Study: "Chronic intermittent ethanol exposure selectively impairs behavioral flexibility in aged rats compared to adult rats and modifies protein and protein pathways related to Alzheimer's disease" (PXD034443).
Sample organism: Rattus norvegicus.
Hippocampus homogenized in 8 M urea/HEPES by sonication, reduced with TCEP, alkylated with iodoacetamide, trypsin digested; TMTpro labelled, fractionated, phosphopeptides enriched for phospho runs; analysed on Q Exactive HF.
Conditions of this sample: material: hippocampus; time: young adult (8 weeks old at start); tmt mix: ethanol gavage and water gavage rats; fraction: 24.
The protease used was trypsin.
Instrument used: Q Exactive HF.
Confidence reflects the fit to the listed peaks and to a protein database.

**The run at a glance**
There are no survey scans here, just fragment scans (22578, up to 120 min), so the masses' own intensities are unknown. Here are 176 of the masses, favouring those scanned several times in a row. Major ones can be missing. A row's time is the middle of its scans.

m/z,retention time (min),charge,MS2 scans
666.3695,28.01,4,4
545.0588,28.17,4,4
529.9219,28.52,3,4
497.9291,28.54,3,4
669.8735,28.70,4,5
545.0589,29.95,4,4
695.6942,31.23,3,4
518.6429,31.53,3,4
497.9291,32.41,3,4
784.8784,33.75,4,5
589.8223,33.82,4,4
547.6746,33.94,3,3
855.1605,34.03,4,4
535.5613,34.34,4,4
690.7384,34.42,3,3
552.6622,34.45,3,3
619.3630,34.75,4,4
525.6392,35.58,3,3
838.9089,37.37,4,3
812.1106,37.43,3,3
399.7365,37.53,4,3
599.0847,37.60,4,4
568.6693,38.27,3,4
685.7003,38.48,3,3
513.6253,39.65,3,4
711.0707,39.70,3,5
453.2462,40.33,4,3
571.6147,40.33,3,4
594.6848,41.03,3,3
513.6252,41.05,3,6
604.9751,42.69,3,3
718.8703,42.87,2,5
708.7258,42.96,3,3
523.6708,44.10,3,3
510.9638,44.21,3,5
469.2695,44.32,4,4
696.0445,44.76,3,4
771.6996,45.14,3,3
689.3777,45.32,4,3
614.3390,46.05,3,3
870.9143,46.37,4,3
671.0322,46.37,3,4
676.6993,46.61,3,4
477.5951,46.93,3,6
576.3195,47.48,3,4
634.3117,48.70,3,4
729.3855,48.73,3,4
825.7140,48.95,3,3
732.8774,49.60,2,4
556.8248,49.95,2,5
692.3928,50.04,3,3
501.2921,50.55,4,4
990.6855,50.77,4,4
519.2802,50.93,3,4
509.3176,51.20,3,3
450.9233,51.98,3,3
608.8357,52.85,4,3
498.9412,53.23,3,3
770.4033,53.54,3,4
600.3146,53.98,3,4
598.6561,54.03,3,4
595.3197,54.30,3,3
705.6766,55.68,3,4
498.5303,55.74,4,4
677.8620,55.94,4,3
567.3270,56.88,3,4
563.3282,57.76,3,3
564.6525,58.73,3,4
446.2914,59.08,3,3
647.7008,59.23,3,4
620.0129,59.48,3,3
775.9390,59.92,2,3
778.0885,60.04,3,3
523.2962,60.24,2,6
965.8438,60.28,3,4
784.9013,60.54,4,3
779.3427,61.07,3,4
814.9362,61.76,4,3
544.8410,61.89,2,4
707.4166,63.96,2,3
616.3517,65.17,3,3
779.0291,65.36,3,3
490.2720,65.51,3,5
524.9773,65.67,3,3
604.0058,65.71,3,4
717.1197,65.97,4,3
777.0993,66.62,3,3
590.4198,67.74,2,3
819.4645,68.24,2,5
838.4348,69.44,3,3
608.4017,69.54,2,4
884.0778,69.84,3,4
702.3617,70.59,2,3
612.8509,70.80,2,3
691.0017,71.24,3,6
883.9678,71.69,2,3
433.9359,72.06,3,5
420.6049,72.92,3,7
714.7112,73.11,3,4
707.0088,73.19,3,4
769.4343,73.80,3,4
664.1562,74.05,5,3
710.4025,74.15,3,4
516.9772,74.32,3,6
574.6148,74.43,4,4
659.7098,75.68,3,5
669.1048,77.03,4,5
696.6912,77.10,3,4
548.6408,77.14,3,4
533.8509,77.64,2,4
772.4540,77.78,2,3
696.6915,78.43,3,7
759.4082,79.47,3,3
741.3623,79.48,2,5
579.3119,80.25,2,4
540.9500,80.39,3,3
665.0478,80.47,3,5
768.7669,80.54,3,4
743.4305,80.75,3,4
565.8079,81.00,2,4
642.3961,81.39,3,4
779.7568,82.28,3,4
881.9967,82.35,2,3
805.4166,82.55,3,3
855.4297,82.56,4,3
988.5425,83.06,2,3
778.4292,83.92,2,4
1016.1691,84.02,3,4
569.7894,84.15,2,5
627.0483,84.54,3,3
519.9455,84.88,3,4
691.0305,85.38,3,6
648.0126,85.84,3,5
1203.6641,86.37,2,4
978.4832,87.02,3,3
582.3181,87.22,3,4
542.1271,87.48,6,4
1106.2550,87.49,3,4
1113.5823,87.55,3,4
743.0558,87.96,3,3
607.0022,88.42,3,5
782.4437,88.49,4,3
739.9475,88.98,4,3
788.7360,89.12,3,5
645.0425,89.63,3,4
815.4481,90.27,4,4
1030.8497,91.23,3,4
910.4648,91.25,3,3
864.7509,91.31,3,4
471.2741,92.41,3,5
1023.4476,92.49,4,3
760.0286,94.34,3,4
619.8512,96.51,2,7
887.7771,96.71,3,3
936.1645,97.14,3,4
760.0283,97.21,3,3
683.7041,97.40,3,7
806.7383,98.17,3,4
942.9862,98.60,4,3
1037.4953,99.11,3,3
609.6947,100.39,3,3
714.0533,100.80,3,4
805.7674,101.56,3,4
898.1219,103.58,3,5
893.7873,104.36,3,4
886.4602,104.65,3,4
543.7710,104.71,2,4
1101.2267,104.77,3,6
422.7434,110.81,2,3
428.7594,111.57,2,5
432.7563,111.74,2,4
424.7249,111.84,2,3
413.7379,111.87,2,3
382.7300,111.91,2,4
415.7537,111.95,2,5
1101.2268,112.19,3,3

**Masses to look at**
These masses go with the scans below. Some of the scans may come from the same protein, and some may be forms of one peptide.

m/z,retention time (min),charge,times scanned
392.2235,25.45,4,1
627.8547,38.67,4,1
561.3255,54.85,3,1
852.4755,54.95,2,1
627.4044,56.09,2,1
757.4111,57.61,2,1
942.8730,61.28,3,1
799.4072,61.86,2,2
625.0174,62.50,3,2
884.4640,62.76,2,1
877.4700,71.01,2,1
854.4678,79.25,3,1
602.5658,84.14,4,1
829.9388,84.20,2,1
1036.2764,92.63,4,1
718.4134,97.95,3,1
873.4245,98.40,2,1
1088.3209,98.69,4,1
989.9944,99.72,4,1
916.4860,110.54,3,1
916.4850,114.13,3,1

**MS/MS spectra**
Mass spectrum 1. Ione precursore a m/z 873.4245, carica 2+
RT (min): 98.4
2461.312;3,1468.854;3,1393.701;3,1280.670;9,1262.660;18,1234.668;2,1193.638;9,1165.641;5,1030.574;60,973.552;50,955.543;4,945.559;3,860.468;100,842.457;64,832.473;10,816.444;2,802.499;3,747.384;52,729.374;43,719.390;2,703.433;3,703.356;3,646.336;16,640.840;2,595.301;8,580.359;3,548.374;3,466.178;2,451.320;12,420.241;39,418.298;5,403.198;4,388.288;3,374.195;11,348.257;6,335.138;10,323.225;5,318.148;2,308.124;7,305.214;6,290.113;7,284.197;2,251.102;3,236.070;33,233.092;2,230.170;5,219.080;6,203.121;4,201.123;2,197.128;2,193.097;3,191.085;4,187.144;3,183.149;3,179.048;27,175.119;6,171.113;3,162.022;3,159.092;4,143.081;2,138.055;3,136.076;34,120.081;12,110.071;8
Fragment annotation:
b5: 860.468
b5-H2O: 842.457
b7: 1030.574
b4: 747.384
b6: 973.552
b4-H2O: 729.374
b1: 420.241
immonium Y: 136.076
y2: 236.070
y1: 179.048
b9-H2O: 1262.660
b3: 646.336
y3: 335.138
a5: 832.473
b9: 1280.670
b8: 1193.638
internal-GYS: 308.124
internal-GYS-H2O: 290.113
internal-SM: 219.080
whole tag: 305.214
a8: 1165.641
internal-SM-CO: 191.085
b6-H2O: 955.543
internal-YS: 251.102
b10-H2O: 1393.701
internal-LG: 171.113
a6: 945.559
internal-YS-H2O: 233.092
internal-LLG: 284.197
a4: 719.390
internal-SMV: 318.148
y4: 466.178
Top hit: [TMTpro]-DPETLLGYSMVGC[Carbamidomethyl] (99%)
Source protein: Fatty acid synthase (Fasn, P12785)

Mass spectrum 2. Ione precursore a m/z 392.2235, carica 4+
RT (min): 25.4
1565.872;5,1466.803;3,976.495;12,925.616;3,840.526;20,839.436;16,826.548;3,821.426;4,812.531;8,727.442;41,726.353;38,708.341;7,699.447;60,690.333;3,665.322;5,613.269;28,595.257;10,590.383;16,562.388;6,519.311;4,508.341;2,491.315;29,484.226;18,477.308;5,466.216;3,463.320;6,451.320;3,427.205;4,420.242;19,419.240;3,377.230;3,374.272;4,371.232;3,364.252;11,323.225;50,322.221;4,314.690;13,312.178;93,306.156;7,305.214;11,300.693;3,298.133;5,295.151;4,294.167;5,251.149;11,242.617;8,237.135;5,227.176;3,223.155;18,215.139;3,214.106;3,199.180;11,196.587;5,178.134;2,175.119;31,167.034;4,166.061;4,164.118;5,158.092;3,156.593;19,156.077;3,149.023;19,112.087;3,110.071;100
Fragment annotation:
immonium H: 110.071
y2: 312.178
a4: 699.447
b4: 727.442
y6: 726.353
y1: 175.119
b2: 491.315
y5: 613.269
b5: 840.526
y2²⁺: 156.593
y4: 484.226
internal-HI-CO: 223.155
y7: 839.436
b3: 590.383
y8: 976.495
whole tag: 305.214
internal-HI: 251.149
internal-II-CO: 199.180
y5-H2O: 595.257
a5: 812.531
y4²⁺: 242.617
y6-H2O: 708.341
a2: 463.320
a3: 562.388
y2-H2O: 294.167
b6²⁺: 477.308
precursor: 1565.872
internal-VH: 237.135
y5-H2O²⁺: 298.133
y3: 427.205
y2-NH3: 295.151
y7-H2O: 821.426
internal-II: 227.176
immonium R-NH3: 112.087
y3²⁺: 214.106
y4-H2O: 466.216
y1-NH3: 158.092
Top hit: [TMTpro]-VSVHIIEGDHR (99%)
Source protein: Fatty acid synthase (Fasn, P12785)

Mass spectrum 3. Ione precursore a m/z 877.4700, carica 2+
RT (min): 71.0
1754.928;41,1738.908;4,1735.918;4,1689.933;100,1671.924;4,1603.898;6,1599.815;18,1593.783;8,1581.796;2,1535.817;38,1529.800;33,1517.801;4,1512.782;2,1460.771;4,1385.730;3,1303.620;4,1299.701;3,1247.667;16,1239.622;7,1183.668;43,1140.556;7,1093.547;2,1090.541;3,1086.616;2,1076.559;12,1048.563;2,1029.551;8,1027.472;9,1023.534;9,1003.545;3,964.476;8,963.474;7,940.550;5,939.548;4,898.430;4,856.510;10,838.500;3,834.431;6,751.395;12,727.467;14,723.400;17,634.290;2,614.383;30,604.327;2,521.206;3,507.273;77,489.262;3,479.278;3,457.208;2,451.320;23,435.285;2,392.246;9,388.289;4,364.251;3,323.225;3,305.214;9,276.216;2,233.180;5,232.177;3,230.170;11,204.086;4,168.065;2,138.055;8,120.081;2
Fragment annotation:
b2: 507.273
y7-CH4SO: 1183.668
y2: 614.383
y1: 451.320
a4: 723.400
y7: 1247.667
y3: 727.467
b4: 751.395
b7-CH4SO: 1076.559
y4: 856.510
b1: 392.246
b6: 1027.472
whole tag: 305.214
b6-CH4SO M+1: 964.476
b7: 1140.556
b6-CH4SO: 963.474
b8-CH4SO: 1239.622
b5-CH4SO: 834.431
y5-CH4SO M+1: 940.550
y5-CH4SO: 939.548
b5: 898.430
b8: 1303.620
y4-H2O: 838.500
y5: 1003.545
internal-PFM[Oxidation]E: 521.206
a2: 479.278
b2-H2O: 489.262
a1: 364.251
immonium F: 120.081
y6-CH4SO: 1086.616
b3: 604.327
internal-PFM[Oxidation]EI: 634.290
Top hit: [TMTpro]-SDPFM[Oxidation]EIYK[TMTpro] (99%)
Source protein: Copine-6 (Cpne6, A6KH05)

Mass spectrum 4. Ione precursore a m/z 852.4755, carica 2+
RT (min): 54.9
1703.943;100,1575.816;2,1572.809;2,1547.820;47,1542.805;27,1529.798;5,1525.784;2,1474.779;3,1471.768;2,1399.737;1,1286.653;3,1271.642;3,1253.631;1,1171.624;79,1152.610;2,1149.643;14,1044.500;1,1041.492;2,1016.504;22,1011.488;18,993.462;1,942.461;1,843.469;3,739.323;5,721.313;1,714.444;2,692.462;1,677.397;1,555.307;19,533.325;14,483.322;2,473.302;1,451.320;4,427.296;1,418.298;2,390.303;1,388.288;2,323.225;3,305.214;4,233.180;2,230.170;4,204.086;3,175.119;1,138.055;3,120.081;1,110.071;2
Fragment annotation:
precursor: 1703.943
y8: 1171.624
b2: 533.325
whole tag: 305.214
y1: 451.320
y9: 1286.653
precursor-H2O²⁺: 843.469
b1: 418.298
b9: 1253.631
a1: 390.303
y3: 692.462
Top hit: [TMTpro]-LDPGSSELQK[TMTpro] + a sodium ion in place of a proton (+21.982 Da) (site open) (35%); or none of these (65%)
Source protein: Fatty acid synthase (Fasn, P12785), if the peptide is right

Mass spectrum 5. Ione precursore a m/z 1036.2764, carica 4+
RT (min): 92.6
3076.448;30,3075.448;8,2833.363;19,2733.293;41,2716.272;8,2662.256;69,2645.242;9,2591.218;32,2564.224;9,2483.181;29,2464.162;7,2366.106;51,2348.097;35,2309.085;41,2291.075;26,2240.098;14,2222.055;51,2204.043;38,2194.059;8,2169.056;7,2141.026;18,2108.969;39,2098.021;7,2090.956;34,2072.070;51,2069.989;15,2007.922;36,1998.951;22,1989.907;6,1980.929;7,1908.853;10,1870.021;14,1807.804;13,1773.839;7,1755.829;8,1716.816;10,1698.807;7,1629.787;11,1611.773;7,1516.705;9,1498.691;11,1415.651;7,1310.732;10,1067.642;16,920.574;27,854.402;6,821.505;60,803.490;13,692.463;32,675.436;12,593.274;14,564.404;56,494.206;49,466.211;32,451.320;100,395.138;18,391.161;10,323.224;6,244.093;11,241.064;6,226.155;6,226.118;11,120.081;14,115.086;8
Fragment annotation:
y1: 451.320
b23: 2662.256
y4: 821.505
y2: 564.404
b20: 2366.106
b18: 2222.055
b24: 2733.293
b19: 2309.085
b17: 2108.969
b18-H2O: 2204.043
b16: 2007.922
b20-H2O: 2348.097
b17-H2O: 2090.956
y3: 692.463
b22: 2591.218
y5: 920.574
b19-H2O: 2291.075
y6: 1067.642
immonium F: 120.081
b14: 1807.804
y4-H2O: 803.490
y3-NH3: 675.436
internal-NE: 244.093
internal-PQ: 226.118
internal-NEF: 391.161
y8: 1310.732
b15: 1908.853
b30-H2O²⁺: 1716.816
b23-NH3: 2645.242
a18: 2194.059
b24-NH3: 2716.272
b27: 3075.448
b28²⁺: 1611.773
b16-H2O: 1989.907
Top hit: [TMTpro]-C[Carbamidomethyl]PPGVVPAC[Carbamidomethyl]HN[Ammonia-loss]SEDTVTISGPQAAVNEFVEQLK[TMTpro] (60%); or none of these (40%)
Source protein: Fatty acid synthase (Fasn, P12785), if the peptide is right

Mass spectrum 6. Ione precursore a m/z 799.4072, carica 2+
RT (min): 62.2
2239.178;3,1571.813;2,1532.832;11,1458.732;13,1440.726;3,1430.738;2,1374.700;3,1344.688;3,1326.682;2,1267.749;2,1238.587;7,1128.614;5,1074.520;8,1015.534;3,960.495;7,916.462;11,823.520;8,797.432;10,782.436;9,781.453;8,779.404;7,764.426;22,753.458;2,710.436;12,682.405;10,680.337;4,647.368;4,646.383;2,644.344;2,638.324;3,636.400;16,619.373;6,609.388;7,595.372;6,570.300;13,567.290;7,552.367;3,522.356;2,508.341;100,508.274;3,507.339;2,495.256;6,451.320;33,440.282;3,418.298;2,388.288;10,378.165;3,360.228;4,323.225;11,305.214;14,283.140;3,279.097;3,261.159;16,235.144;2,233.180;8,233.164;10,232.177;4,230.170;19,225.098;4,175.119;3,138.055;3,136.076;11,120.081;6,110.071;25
Fragment annotation:
y2: 508.341
y1: 451.320
b2: 261.159
whole tag: 305.214
immonium Y: 136.076
a2: 233.164
y4: 682.405
y5: 797.432
y6: 960.495
y8: 1238.587
immonium F: 120.081
y3: 595.372
b3: 360.228
b5: 638.324
internal-VYD: 378.165
internal-YD: 279.097
Top hit: FLVYDYDSSGK[TMTpro] (99%)
Source protein: Copine-6 (Cpne6, A6KH05)

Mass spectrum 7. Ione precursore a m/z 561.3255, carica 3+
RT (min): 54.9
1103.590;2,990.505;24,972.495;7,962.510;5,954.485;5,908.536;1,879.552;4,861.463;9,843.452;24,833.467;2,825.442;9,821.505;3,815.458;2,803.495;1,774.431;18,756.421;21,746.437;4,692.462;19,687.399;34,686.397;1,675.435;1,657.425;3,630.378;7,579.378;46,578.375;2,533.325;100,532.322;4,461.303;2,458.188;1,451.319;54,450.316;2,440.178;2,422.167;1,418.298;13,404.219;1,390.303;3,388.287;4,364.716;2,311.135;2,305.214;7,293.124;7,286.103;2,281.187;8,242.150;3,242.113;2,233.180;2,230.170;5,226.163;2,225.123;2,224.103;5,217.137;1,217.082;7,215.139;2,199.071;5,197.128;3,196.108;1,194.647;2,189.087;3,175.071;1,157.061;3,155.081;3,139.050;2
Fragment annotation:
b2: 533.325
y1: 451.319
y2: 579.378
b4: 687.399
b7: 990.505
b6-H2O: 843.452
b5-H2O: 756.421
y3: 692.462
b5: 774.431
b1: 418.298
b6: 861.463
whole tag: 305.214
b7-H2O: 972.495
internal-SE: 217.082
b3: 630.378
internal-SE-H2O: 199.071
a7: 962.510
internal-PGS-H2O: 224.103
a5: 746.437
a1: 390.303
internal-PG: 155.081
internal-SE-CO: 189.087
internal-SS-H2O: 157.061
y4: 821.505
internal-LQ: 242.150
internal-PGS: 242.113
b8: 1103.590
y1²⁺: 226.163
a6: 833.467
y3-NH3: 675.435
y4-H2O: 803.495
internal-PGSSE: 458.188
y5: 908.536
internal-SS: 175.071
Top hit: [TMTpro]-LDPGSSELQK[TMTpro] (99%)
Source protein: Fatty acid synthase (Fasn, P12785)

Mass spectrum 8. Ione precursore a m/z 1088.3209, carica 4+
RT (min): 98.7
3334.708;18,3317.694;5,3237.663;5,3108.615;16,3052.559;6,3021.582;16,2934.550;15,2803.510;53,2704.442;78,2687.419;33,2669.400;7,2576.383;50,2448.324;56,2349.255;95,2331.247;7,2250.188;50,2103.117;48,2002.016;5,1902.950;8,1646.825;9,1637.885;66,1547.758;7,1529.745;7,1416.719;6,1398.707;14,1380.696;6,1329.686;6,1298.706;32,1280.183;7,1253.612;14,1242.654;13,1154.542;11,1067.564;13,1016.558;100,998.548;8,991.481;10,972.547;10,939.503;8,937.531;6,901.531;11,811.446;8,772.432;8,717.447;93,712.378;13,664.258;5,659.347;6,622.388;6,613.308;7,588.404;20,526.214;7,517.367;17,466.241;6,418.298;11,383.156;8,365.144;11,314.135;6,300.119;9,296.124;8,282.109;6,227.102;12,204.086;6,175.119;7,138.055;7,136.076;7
Fragment annotation:
b7: 1016.558
y20: 2349.255
b4: 717.447
y23: 2704.442
y14: 1637.885
y21: 2448.324
y24: 2803.510
y19: 2250.188
y22: 2576.383
y18: 2103.117
y23-NH3: 2687.419
y11: 1298.706
b3: 588.404
y29: 3334.708
b2: 517.367
y26: 3021.582
y27: 3108.615
y25: 2934.550
b11-H2O: 1398.707
b9: 1242.654
internal-EP: 227.102
b1: 418.298
b6: 901.531
y8: 972.547
internal-PSD: 300.119
b13: 1646.825
internal-EPS-H2O: 296.124
b7-H2O: 998.548
b15: 1902.950
y6: 772.432
internal-PSDPE: 526.214
b12-H2O: 1529.745
y22-NH3²⁺: 1280.183
y20-H2O: 2331.247
b12: 1547.758
y1: 175.119
b10: 1329.686
b25: 3052.559
y5: 659.347
internal-PSD-H2O: 282.109
internal-EPS: 314.135
internal-PRPD: 466.241
b11: 1416.719
y29-NH3: 3317.694
b16: 2002.016
y28: 3237.663
Top hit: [TMTpro]-LVAEPSDPESSMVQQVVFPRPDPLEPTQSLLNQLER (99%)
Source protein: Interferon regulatory factor 9 (Irf9, A0A8I5ZQE9)

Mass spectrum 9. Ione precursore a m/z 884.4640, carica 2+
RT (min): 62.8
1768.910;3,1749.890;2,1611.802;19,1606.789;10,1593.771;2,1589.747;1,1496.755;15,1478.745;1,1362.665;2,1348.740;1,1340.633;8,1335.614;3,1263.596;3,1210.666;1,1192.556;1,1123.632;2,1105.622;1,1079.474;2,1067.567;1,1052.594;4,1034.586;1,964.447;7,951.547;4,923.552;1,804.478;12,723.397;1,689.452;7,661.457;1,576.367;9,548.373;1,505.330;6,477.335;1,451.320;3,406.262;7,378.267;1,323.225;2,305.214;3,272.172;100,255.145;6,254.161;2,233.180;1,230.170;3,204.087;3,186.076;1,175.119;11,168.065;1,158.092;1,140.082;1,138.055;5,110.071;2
Fragment annotation:
y2: 272.172
b12: 1496.755
b5: 804.478
y1: 175.119
b3: 576.367
y9: 964.447
b1: 406.262
b4: 689.452
y2-NH3: 255.145
b2: 505.330
b6: 951.547
b7: 1052.594
whole tag: 305.214
y12: 1263.596
b8: 1123.632
y13: 1362.665
y2-H2O: 254.161
y10: 1079.474
b9: 1210.666
a2: 477.335
y1-NH3: 158.092
b12-H2O: 1478.745
y11: 1192.556
b8-H2O: 1105.622
a4: 661.457
a6: 923.552
b7-H2O: 1034.586
a3: 548.373
a1: 378.267
Top hit: [TMTpro]-TVAIDFTASNGDPR (99%)
Source protein: Copine-6 (Cpne6, A6KH05)

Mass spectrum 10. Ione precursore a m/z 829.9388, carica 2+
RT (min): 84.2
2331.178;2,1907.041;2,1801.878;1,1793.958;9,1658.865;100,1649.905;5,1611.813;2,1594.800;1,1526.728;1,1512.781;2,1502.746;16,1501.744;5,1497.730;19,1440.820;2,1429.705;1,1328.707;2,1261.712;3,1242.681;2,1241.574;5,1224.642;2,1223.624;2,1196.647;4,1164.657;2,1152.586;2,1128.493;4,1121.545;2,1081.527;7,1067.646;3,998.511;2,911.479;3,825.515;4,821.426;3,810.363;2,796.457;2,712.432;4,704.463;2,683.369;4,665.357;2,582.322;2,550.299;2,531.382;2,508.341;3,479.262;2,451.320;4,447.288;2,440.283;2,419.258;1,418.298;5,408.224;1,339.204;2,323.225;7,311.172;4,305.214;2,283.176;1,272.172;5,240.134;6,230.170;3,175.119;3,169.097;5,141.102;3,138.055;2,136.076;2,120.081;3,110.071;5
Fragment annotation:
precursor: 1658.865
y10: 1241.574
b1: 418.298
y9: 1128.493
immonium F: 120.081
precursor-NH3²⁺: 821.426
y1: 175.119
whole tag: 305.214
b2: 531.382
Top hit: [TMTpro]-LISLNMNFC[Carbamidomethyl]SR (90%)
Source protein: Sphingomyelin phosphodiesterase (Smpd1, Q5XIA6)
Apparently also in the isolation window: [TMTpro]-AAPPALLEPLQPPADVSQDPR, charge 3, m/z 829.46; its peaks: y2 272.172, b2 447.288, b5 712.432, b6 825.515, b8 1067.646, y10 1081.527

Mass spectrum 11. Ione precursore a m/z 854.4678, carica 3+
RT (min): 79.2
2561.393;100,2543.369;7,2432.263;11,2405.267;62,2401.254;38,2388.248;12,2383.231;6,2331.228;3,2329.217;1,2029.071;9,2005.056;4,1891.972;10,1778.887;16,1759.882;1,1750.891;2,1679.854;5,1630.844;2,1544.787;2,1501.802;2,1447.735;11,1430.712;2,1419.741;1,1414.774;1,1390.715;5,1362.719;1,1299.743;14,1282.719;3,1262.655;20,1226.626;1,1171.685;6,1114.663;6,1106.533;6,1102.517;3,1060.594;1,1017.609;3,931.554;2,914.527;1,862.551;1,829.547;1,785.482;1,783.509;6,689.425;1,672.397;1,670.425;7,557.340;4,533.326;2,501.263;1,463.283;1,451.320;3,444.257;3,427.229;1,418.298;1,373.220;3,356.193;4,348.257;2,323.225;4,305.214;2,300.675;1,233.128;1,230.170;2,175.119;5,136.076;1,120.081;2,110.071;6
Fragment annotation:
precursor: 2561.393
b8: 1262.655
b13: 1778.887
y12: 1299.743
b10: 1447.735
b14: 1891.972
y18: 2029.071
y6: 670.425
y11: 1171.685
y7: 783.509
y10: 1114.663
b9: 1390.715
y1: 175.119
b15: 2005.056
y3-NH3: 356.193
y5: 557.340
y12-NH3: 1282.719
y4: 444.257
y3: 373.220
y9: 1017.609
y14: 1501.802
b11: 1544.787
y15: 1630.844
a13: 1750.891
b10-NH3: 1430.712
b2: 533.326
whole tag: 305.214
b5: 931.554
a9: 1362.719
b4-NH3: 785.482
immonium Y: 136.076
b6: 1060.594
b3: 689.425
b1: 418.298
a10: 1419.741
b5-NH3: 914.527
b3-NH3: 672.397
y13: 1414.774
y4-NH3: 427.229
y16: 1759.882
Top hit: [TMTpro]-IDRIEESDQGPYAIILAPTR (99%)
Source protein: Probable ATP-dependent RNA helicase DDX23 (Ddx23, A6KC96)

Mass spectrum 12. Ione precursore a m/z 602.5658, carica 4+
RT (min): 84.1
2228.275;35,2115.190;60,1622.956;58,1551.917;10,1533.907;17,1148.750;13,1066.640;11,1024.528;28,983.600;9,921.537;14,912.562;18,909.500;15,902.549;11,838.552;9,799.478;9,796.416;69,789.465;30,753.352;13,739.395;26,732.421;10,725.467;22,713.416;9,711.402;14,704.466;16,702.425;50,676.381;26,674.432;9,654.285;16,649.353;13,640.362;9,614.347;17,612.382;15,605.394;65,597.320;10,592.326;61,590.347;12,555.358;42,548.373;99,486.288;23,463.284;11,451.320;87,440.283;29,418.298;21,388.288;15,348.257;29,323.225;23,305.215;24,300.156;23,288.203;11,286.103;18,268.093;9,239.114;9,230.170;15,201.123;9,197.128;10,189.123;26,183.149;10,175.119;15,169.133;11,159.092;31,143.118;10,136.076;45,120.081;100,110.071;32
Fragment annotation:
immonium F: 120.081
y2: 548.373
y1: 451.320
b5: 796.416
y3: 605.394
b3: 592.326
immonium Y: 136.076
immonium W: 159.092
b7: 1024.528
b4: 739.395
whole tag: 305.215
y4: 704.466
b6: 909.500
a4: 711.402
b2: 463.284
Top hit: [TMTpro]-GTEFGIDYNSWEVGPK[TMTpro] (99%)
Source protein: Protein AAR2 homolog (Aar2, A0A0G2K0P7)

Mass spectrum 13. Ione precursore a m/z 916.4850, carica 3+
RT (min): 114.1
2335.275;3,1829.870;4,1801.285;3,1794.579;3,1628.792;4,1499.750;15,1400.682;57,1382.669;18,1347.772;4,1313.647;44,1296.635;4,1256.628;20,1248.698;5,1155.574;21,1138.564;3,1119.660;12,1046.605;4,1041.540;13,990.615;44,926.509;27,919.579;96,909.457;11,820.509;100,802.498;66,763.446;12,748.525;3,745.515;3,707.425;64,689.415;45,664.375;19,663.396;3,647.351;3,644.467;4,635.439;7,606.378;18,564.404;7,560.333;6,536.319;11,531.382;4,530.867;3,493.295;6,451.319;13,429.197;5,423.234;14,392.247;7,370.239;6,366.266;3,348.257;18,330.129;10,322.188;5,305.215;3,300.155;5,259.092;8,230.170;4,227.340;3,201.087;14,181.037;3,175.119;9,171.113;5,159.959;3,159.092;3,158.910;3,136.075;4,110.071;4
Fragment annotation:
b5: 820.509
b6: 919.579
b5-H2O: 802.498
b4: 707.425
y12: 1400.682
b4-H2O: 689.415
b7: 990.615
y11: 1313.647
y7: 926.509
y9: 1155.574
y10: 1256.628
y5: 664.375
y12-H2O: 1382.669
b3: 606.378
y13: 1499.750
y3: 423.234
internal-AE: 201.087
y8: 1041.540
y6: 763.446
b8: 1119.660
y4: 536.319
internal-AEE: 330.129
y1: 175.119
internal-EE: 259.092
b1: 392.247
b2: 493.295
b9: 1248.698
internal-VAE: 300.155
internal-VA: 171.113
internal-VAEE: 429.197
y2: 322.188
b10: 1347.772
y14: 1628.792
immonium Y: 136.075
whole tag: 305.215
y5-NH3: 647.351
Top hit: [TMTpro]-STITIVAEEVSGTNDYVQLTFR (99%)
Source protein: Copine-6 (Cpne6, A6KH05)

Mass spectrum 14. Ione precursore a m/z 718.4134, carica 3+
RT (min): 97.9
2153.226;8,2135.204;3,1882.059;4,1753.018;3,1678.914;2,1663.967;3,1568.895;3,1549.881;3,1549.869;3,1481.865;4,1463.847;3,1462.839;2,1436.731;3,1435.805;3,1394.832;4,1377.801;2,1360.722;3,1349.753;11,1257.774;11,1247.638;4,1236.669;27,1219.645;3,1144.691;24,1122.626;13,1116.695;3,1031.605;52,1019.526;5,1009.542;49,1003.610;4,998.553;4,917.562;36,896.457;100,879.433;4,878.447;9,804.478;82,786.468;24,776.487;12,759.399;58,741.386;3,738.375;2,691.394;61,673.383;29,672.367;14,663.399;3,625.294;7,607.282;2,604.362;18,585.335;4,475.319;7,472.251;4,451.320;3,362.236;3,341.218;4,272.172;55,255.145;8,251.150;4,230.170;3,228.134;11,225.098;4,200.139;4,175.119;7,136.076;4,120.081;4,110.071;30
Fragment annotation:
y8: 896.457
b5: 804.478
b4: 691.394
y7: 759.399
y2: 272.172
b7: 1031.605
y9: 1009.542
b6: 917.562
immonium H: 110.071
b4-H2O: 673.383
y11: 1236.669
b5-H2O: 786.468
b8: 1144.691
b3: 604.362
y6: 672.367
y10: 1122.626
a5: 776.487
y12: 1349.753
b9: 1257.774
internal-IN: 228.134
y8-H2O: 878.447
precursor: 2153.226
y2-NH3: 255.145
b2: 475.319
y1: 175.119
internal-IN-CO: 200.139
y5: 585.335
b10: 1394.832
internal-HS: 225.098
y8-NH3: 879.433
b11: 1481.865
a7: 1003.610
b15: 1882.059
y4: 472.251
internal-IH: 251.150
internal-IIN: 341.218
y14: 1549.869
b13-H2O: 1663.967
a4: 663.399
b12: 1568.895
b1: 362.236
a8: 1116.695
b14: 1753.018
y7-H2O: 741.386
b11-H2O: 1463.847
y11-NH3: 1219.645
y15: 1678.914
y13: 1462.839
b10-NH3: 1377.801
Top hit: [TMTpro]-GLESIINIIHSSLAEPR (99%)
Source protein: Fatty acid synthase (Fasn, P12785)

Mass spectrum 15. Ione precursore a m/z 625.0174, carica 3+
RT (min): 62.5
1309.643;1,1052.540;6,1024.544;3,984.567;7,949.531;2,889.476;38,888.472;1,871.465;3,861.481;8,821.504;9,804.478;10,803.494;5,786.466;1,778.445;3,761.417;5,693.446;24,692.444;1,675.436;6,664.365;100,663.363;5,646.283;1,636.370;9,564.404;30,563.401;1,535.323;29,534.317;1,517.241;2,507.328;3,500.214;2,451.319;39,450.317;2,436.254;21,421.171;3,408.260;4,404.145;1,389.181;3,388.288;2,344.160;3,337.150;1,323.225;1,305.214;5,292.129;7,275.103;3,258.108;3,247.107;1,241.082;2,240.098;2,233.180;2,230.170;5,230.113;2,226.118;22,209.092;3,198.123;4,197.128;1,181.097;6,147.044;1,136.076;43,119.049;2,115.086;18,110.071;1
Fragment annotation:
b3: 664.365
immonium Y: 136.076
y1: 451.319
b5: 889.476
y2: 564.404
b2: 535.323
y3: 693.446
internal-PQ: 226.118
b1: 436.254
y4-NH3: 804.478
y4: 821.504
a3: 636.370
a5: 861.481
internal-QY: 292.129
y5: 984.567
b6: 1052.540
y3-H2O: 675.436
y4-H2O: 803.494
whole tag: 305.214
b4: 761.417
internal-PQ-CO: 198.123
a1: 408.260
internal-PQY: 389.181
a2: 507.328
a6: 1024.544
internal-QE: 258.108
internal-YQE: 421.171
b5-H2O: 871.465
internal-PQYQ: 517.241
internal-QE-H2O: 240.098
internal-QE-CO: 230.113
internal-PQYQE: 646.283
b8: 1309.643
Top hit: [TMTpro]-MVEPQYQELK[TMTpro] (99%)
Source protein: Pirin (Pir, Q5M827)

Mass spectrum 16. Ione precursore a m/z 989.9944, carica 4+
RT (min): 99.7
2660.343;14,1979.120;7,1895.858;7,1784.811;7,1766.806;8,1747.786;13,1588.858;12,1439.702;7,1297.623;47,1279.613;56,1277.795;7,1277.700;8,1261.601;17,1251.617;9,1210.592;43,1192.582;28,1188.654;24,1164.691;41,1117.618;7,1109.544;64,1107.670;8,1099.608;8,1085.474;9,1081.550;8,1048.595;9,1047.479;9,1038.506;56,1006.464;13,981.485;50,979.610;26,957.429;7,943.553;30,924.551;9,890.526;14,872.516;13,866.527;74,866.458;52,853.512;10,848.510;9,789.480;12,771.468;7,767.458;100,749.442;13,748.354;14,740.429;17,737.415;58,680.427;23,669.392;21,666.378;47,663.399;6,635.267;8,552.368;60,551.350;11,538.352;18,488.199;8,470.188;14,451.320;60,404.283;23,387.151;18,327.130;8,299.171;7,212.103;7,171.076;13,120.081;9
Fragment annotation:
y4: 767.458
y5: 866.527
b8: 1109.544
y2: 552.368
y1: 451.320
b4: 737.415
b10-H2O: 1279.613
b7: 1038.506
b5: 866.458
b6: 981.485
b3: 666.378
b10: 1297.623
b9: 1210.592
y8: 1164.691
b9-H2O: 1192.582
y6: 979.610
y3: 680.427
b1: 404.283
internal-PSSD: 387.151
y22: 2660.343
y4-H2O: 749.442
b2: 551.350
y5-H2O: 848.510
immonium F: 120.081
internal-PSSDTF: 635.267
internal-PSSDT: 488.199
b15-H2O: 1766.806
a8: 1081.550
y7: 1107.670
b15: 1784.811
internal-LGQ: 299.171
y3-NH3: 663.399
Top hit: [TMTpro]-VFDAEDGATSPSSDTFLGSTEC[Carbamidomethyl]TLGQIVSQTK[TMTpro] (99%)
Source protein: Copine-6 (Cpne6, A6KH05)

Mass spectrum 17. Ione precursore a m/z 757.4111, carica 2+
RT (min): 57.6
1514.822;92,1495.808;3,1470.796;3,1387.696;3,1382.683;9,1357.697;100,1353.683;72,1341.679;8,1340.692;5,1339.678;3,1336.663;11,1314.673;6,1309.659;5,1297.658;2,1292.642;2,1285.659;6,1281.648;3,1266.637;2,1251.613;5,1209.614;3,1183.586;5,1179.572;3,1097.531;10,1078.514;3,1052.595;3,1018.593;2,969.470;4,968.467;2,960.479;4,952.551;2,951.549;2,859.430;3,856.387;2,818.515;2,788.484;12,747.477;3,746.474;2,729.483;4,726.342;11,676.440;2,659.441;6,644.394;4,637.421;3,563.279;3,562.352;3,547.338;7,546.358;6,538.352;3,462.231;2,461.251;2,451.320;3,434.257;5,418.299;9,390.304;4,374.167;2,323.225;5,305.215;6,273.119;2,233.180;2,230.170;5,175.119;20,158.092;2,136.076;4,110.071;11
Fragment annotation:
y1: 175.119
b4: 788.484
y6: 726.342
b1: 418.299
whole tag: 305.215
b3: 659.441
b2: 546.358
immonium Y: 136.076
a1: 390.304
b6: 1052.595
y5: 563.279
y9-H2O: 1078.514
y1-NH3: 158.092
y4: 462.231
y8: 968.467
y2-NH3: 273.119
y3-NH3: 374.167
b5: 951.549
Top hit: [TMTpro]-LQLEYTATDR (99%)
Source protein: Fatty acid synthase (Fasn, P12785)

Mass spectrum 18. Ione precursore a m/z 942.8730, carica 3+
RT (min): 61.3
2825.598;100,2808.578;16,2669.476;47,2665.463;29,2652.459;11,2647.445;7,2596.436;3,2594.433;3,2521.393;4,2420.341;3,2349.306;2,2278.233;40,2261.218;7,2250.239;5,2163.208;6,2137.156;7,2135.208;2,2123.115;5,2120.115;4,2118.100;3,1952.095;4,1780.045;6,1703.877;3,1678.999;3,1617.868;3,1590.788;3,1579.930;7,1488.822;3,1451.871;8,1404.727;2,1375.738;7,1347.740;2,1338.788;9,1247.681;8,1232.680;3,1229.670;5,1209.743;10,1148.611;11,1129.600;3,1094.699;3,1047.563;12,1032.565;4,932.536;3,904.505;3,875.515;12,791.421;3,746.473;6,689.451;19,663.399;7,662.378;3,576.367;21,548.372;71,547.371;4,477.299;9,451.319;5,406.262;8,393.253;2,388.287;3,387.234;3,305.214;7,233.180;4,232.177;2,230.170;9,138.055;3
Fragment annotation:
y2: 548.372
b3: 576.367
b4: 689.451
b8: 1047.563
b6: 875.515
b9: 1148.611
y5: 1209.743
b2: 477.299
y6: 1338.788
y7: 1451.871
b10: 1247.681
b1: 406.262
y8: 1579.930
b16-H2O: 2261.218
y3: 663.399
whole tag: 305.214
b11: 1375.738
b5: 746.473
y10: 1780.045
y1: 451.319
b10-H2O: 1229.670
y13-NH3²⁺: 1032.565
y12: 1952.095
b13: 1617.868
b12: 1488.822
b7: 932.536
internal-ENK[TMTpro]D: 791.421
y9: 1678.999
internal-NK[TMTpro]D: 662.378
a11: 1347.740
Top hit: [TMTpro]-TAVLGEGDTVQLENK[TMTpro]DPK[TMTpro] (99%)
Source protein: Pirin (Pir, Q5M827)

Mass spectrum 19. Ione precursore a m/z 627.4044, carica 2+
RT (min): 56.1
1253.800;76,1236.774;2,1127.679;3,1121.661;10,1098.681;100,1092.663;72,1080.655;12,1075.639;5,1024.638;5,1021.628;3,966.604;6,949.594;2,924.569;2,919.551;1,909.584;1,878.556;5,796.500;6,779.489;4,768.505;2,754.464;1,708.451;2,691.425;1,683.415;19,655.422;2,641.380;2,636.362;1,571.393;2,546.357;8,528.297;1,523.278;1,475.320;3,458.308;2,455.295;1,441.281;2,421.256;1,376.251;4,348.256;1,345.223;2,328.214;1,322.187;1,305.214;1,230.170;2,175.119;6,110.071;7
Fragment annotation:
precursor: 1253.800
b4: 683.415
b3: 546.357
immonium H: 110.071
y1: 175.119
b5: 796.500
b7: 966.604
y8: 878.556
b1: 376.251
y7: 779.489
b2: 475.320
y6: 708.451
y3: 345.223
y4: 458.308
a5: 768.505
a4: 655.422
y5: 571.393
y4-NH3: 441.281
a1: 348.256
y6-NH3: 691.425
whole tag: 305.214
b6²⁺: 455.295
internal-AHI: 322.187
b6: 909.584
internal-VAHI: 421.256
Top hit: [TMTpro]-AVAHILGIR (99%)
Source protein: Fatty acid synthase (Fasn, P12785)

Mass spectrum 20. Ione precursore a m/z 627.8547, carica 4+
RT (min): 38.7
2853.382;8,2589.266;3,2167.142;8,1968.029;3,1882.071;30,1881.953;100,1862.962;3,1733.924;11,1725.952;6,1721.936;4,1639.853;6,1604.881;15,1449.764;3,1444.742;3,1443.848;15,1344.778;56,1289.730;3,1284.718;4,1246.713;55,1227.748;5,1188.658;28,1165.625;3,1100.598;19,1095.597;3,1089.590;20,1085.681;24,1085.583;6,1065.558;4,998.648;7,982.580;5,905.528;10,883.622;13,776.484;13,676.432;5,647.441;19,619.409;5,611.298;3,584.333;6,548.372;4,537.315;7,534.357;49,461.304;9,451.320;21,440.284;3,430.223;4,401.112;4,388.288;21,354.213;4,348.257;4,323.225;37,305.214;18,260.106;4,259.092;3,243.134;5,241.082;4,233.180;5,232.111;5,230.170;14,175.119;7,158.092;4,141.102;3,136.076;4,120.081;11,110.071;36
Fragment annotation:
y6: 1344.778
b2: 534.357
y4: 1085.681
y1: 451.320
b3: 647.441
whole tag: 305.214
y7: 1443.848
y2: 883.622
b4: 776.484
b5: 905.528
y3: 998.648
b6: 1065.558
Top hit: TK[TMTpro]IEEC[Carbamidomethyl]VVC[Carbamidomethyl]SDK[TMTpro]K[TMTpro] (99%)
Source protein: E3 ubiquitin-protein ligase MIB1 (Mib1, D3ZUV2)

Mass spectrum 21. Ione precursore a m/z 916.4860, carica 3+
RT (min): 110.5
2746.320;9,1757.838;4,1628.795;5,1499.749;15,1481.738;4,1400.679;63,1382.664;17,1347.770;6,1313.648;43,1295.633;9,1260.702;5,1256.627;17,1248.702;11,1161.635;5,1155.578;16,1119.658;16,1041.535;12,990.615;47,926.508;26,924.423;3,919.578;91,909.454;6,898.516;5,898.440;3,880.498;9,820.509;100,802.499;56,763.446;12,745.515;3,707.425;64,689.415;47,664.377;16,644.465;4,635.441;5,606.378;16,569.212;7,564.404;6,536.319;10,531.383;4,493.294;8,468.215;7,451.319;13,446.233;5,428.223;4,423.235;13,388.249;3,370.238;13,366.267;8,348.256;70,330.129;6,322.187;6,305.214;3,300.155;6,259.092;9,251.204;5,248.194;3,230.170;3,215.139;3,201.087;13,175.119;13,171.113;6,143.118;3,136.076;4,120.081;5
The same precursor as scan 13, but 4 min earlier. Recurring here: that scan's y7, y8, y9, y10, y11, y12, y13 and y14.
Fragment annotation:
b5: 820.509
b6: 919.578
b4: 707.425
y12: 1400.679
b5-H2O: 802.499
b7: 990.615
b4-H2O: 689.415
y11: 1313.648
y7: 926.508
y12-H2O: 1382.664
y10: 1256.627
b3: 606.378
y9: 1155.578
y5: 664.377
b8: 1119.658
y13: 1499.749
y3: 423.235
internal-AE: 201.087
y1: 175.119
y8: 1041.535
y6: 763.446
b9: 1248.702
y4: 536.319
internal-EE: 259.092
y11-H2O: 1295.633
b2: 493.294
internal-VAE: 300.155
internal-AEE: 330.129
y2: 322.187
b10: 1347.770
internal-VA: 171.113
y14: 1628.795
immonium F: 120.081
immonium Y: 136.076
y15: 1757.838
y13-H2O: 1481.738
whole tag: 305.214
internal-VA-CO: 143.118
internal-TI: 215.139
Top hit: [TMTpro]-STITIVAEEVSGTNDYVQLTFR (99%)
Source protein: Copine-6 (Cpne6, A6KH05)

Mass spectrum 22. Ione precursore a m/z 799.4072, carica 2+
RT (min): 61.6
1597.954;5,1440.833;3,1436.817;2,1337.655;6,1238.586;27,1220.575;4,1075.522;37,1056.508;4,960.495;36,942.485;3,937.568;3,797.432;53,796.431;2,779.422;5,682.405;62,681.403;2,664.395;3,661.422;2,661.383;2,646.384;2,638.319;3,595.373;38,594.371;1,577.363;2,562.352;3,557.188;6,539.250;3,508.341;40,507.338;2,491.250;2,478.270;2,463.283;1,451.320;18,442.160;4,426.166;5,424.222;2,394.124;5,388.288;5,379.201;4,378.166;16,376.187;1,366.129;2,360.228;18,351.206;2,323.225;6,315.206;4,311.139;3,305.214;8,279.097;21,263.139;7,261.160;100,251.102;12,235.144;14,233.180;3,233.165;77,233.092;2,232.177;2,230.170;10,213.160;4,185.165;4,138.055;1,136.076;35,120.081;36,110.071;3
Same precursor as scan 6. Shared peaks include scan 6's b5, y1, y2, y3, y4, y5, y6 and y8.
Fragment annotation:
b2: 261.160
a2: 233.165
y4: 682.405
y5: 797.432
y2: 508.341
y3: 595.373
y7: 1075.522
y6: 960.495
immonium F: 120.081
immonium Y: 136.076
y8: 1238.586
internal-YD: 279.097
b3: 360.228
y1: 451.320
internal-VYD: 378.166
internal-VY-CO: 235.144
internal-YD-CO: 251.102
whole tag: 305.214
internal-VY: 263.139
y9: 1337.655
internal-YDYD: 557.188
y5-H2O: 779.422
internal-DYD: 394.124
internal-LV: 213.160
internal-YDY: 442.160
internal-LV-CO: 185.165
y8-H2O: 1220.575
y6-H2O: 942.485
y4-H2O: 664.395
b5: 638.319
internal-YDS: 366.129
internal-LVYD: 491.250
y3-H2O: 577.363
Top hit: FLVYDYDSSGK[TMTpro] (99%)
Source protein: Copine-6 (Cpne6, A6KH05)

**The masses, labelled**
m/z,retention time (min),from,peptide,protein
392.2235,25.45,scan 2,[TMTpro]-VSVHIIEGDHR,Fasn
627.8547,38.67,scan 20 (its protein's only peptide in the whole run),TK[TMTpro]IEEC[Carbamidomethyl]VVC[Carbamidomethyl]SDK[TMTpro]K[TMTpro],Mib1 (rests on one peptide)
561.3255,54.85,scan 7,[TMTpro]-LDPGSSELQK[TMTpro],Fasn
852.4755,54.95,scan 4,[TMTpro]-LDPGSSELQK[TMTpro] with a sodium ion in place of a proton (+21.982 Da); the site is not settled (only a guess),"Fasn, if the peptide is right"
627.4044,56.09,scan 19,[TMTpro]-AVAHILGIR,Fasn
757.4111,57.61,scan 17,[TMTpro]-LQLEYTATDR,Fasn
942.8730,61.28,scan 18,[TMTpro]-TAVLGEGDTVQLENK[TMTpro]DPK[TMTpro],Pir
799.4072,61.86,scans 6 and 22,FLVYDYDSSGK[TMTpro],Cpne6
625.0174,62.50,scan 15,[TMTpro]-MVEPQYQELK[TMTpro],Pir
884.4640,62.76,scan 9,[TMTpro]-TVAIDFTASNGDPR,Cpne6
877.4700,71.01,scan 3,[TMTpro]-SDPFM[Oxidation]EIYK[TMTpro],Cpne6
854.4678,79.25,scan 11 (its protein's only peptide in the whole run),[TMTpro]-IDRIEESDQGPYAIILAPTR,Ddx23 (rests on one peptide)
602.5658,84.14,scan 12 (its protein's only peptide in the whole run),[TMTpro]-GTEFGIDYNSWEVGPK[TMTpro],Aar2 (rests on one peptide)
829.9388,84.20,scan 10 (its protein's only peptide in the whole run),[TMTpro]-LISLNMNFC[Carbamidomethyl]SR,Smpd1 (rests on one peptide)
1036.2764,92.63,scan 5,[TMTpro]-C[Carbamidomethyl]PPGVVPAC[Carbamidomethyl]HN[Ammonia-loss]SEDTVTISGPQAAVNEFVEQLK[TMTpro] (uncertain),"Fasn, if the peptide is right"
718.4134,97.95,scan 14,[TMTpro]-GLESIINIIHSSLAEPR,Fasn
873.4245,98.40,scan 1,[TMTpro]-DPETLLGYSMVGC[Carbamidomethyl],Fasn
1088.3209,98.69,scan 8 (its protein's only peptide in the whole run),[TMTpro]-LVAEPSDPESSMVQQVVFPRPDPLEPTQSLLNQLER,Irf9 (rests on one peptide)
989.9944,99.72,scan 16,[TMTpro]-VFDAEDGATSPSSDTFLGSTEC[Carbamidomethyl]TLGQIVSQTK[TMTpro],Cpne6
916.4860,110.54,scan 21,[TMTpro]-STITIVAEEVSGTNDYVQLTFR,Cpne6
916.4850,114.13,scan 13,[TMTpro]-STITIVAEEVSGTNDYVQLTFR,Cpne6

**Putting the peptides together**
- Scans 1, 2, 7, 14, 17 and 19: 6 peptides of Fatty acid synthase (Fasn, P12785). These scans cover residues 123-135, 1261-1270, 1479-1488, 2125-2133, 2466-2476 and 2483-2499 of its 2505 residues. Scans 4 and 5 may belong here too.
- Scans 3, 6, 9, 13, 16, 21 and 22: 5 peptides of Copine-6 (Cpne6, A6KH05). These scans cover residues 91-122, 138-159, 172-180, 225-235 and 308-321 of its 557 residues.
- Scans 15 and 18: 2 peptides of Pirin (Pir, Q5M827). These scans cover residues 126-135 and 217-234 of its 291 residues.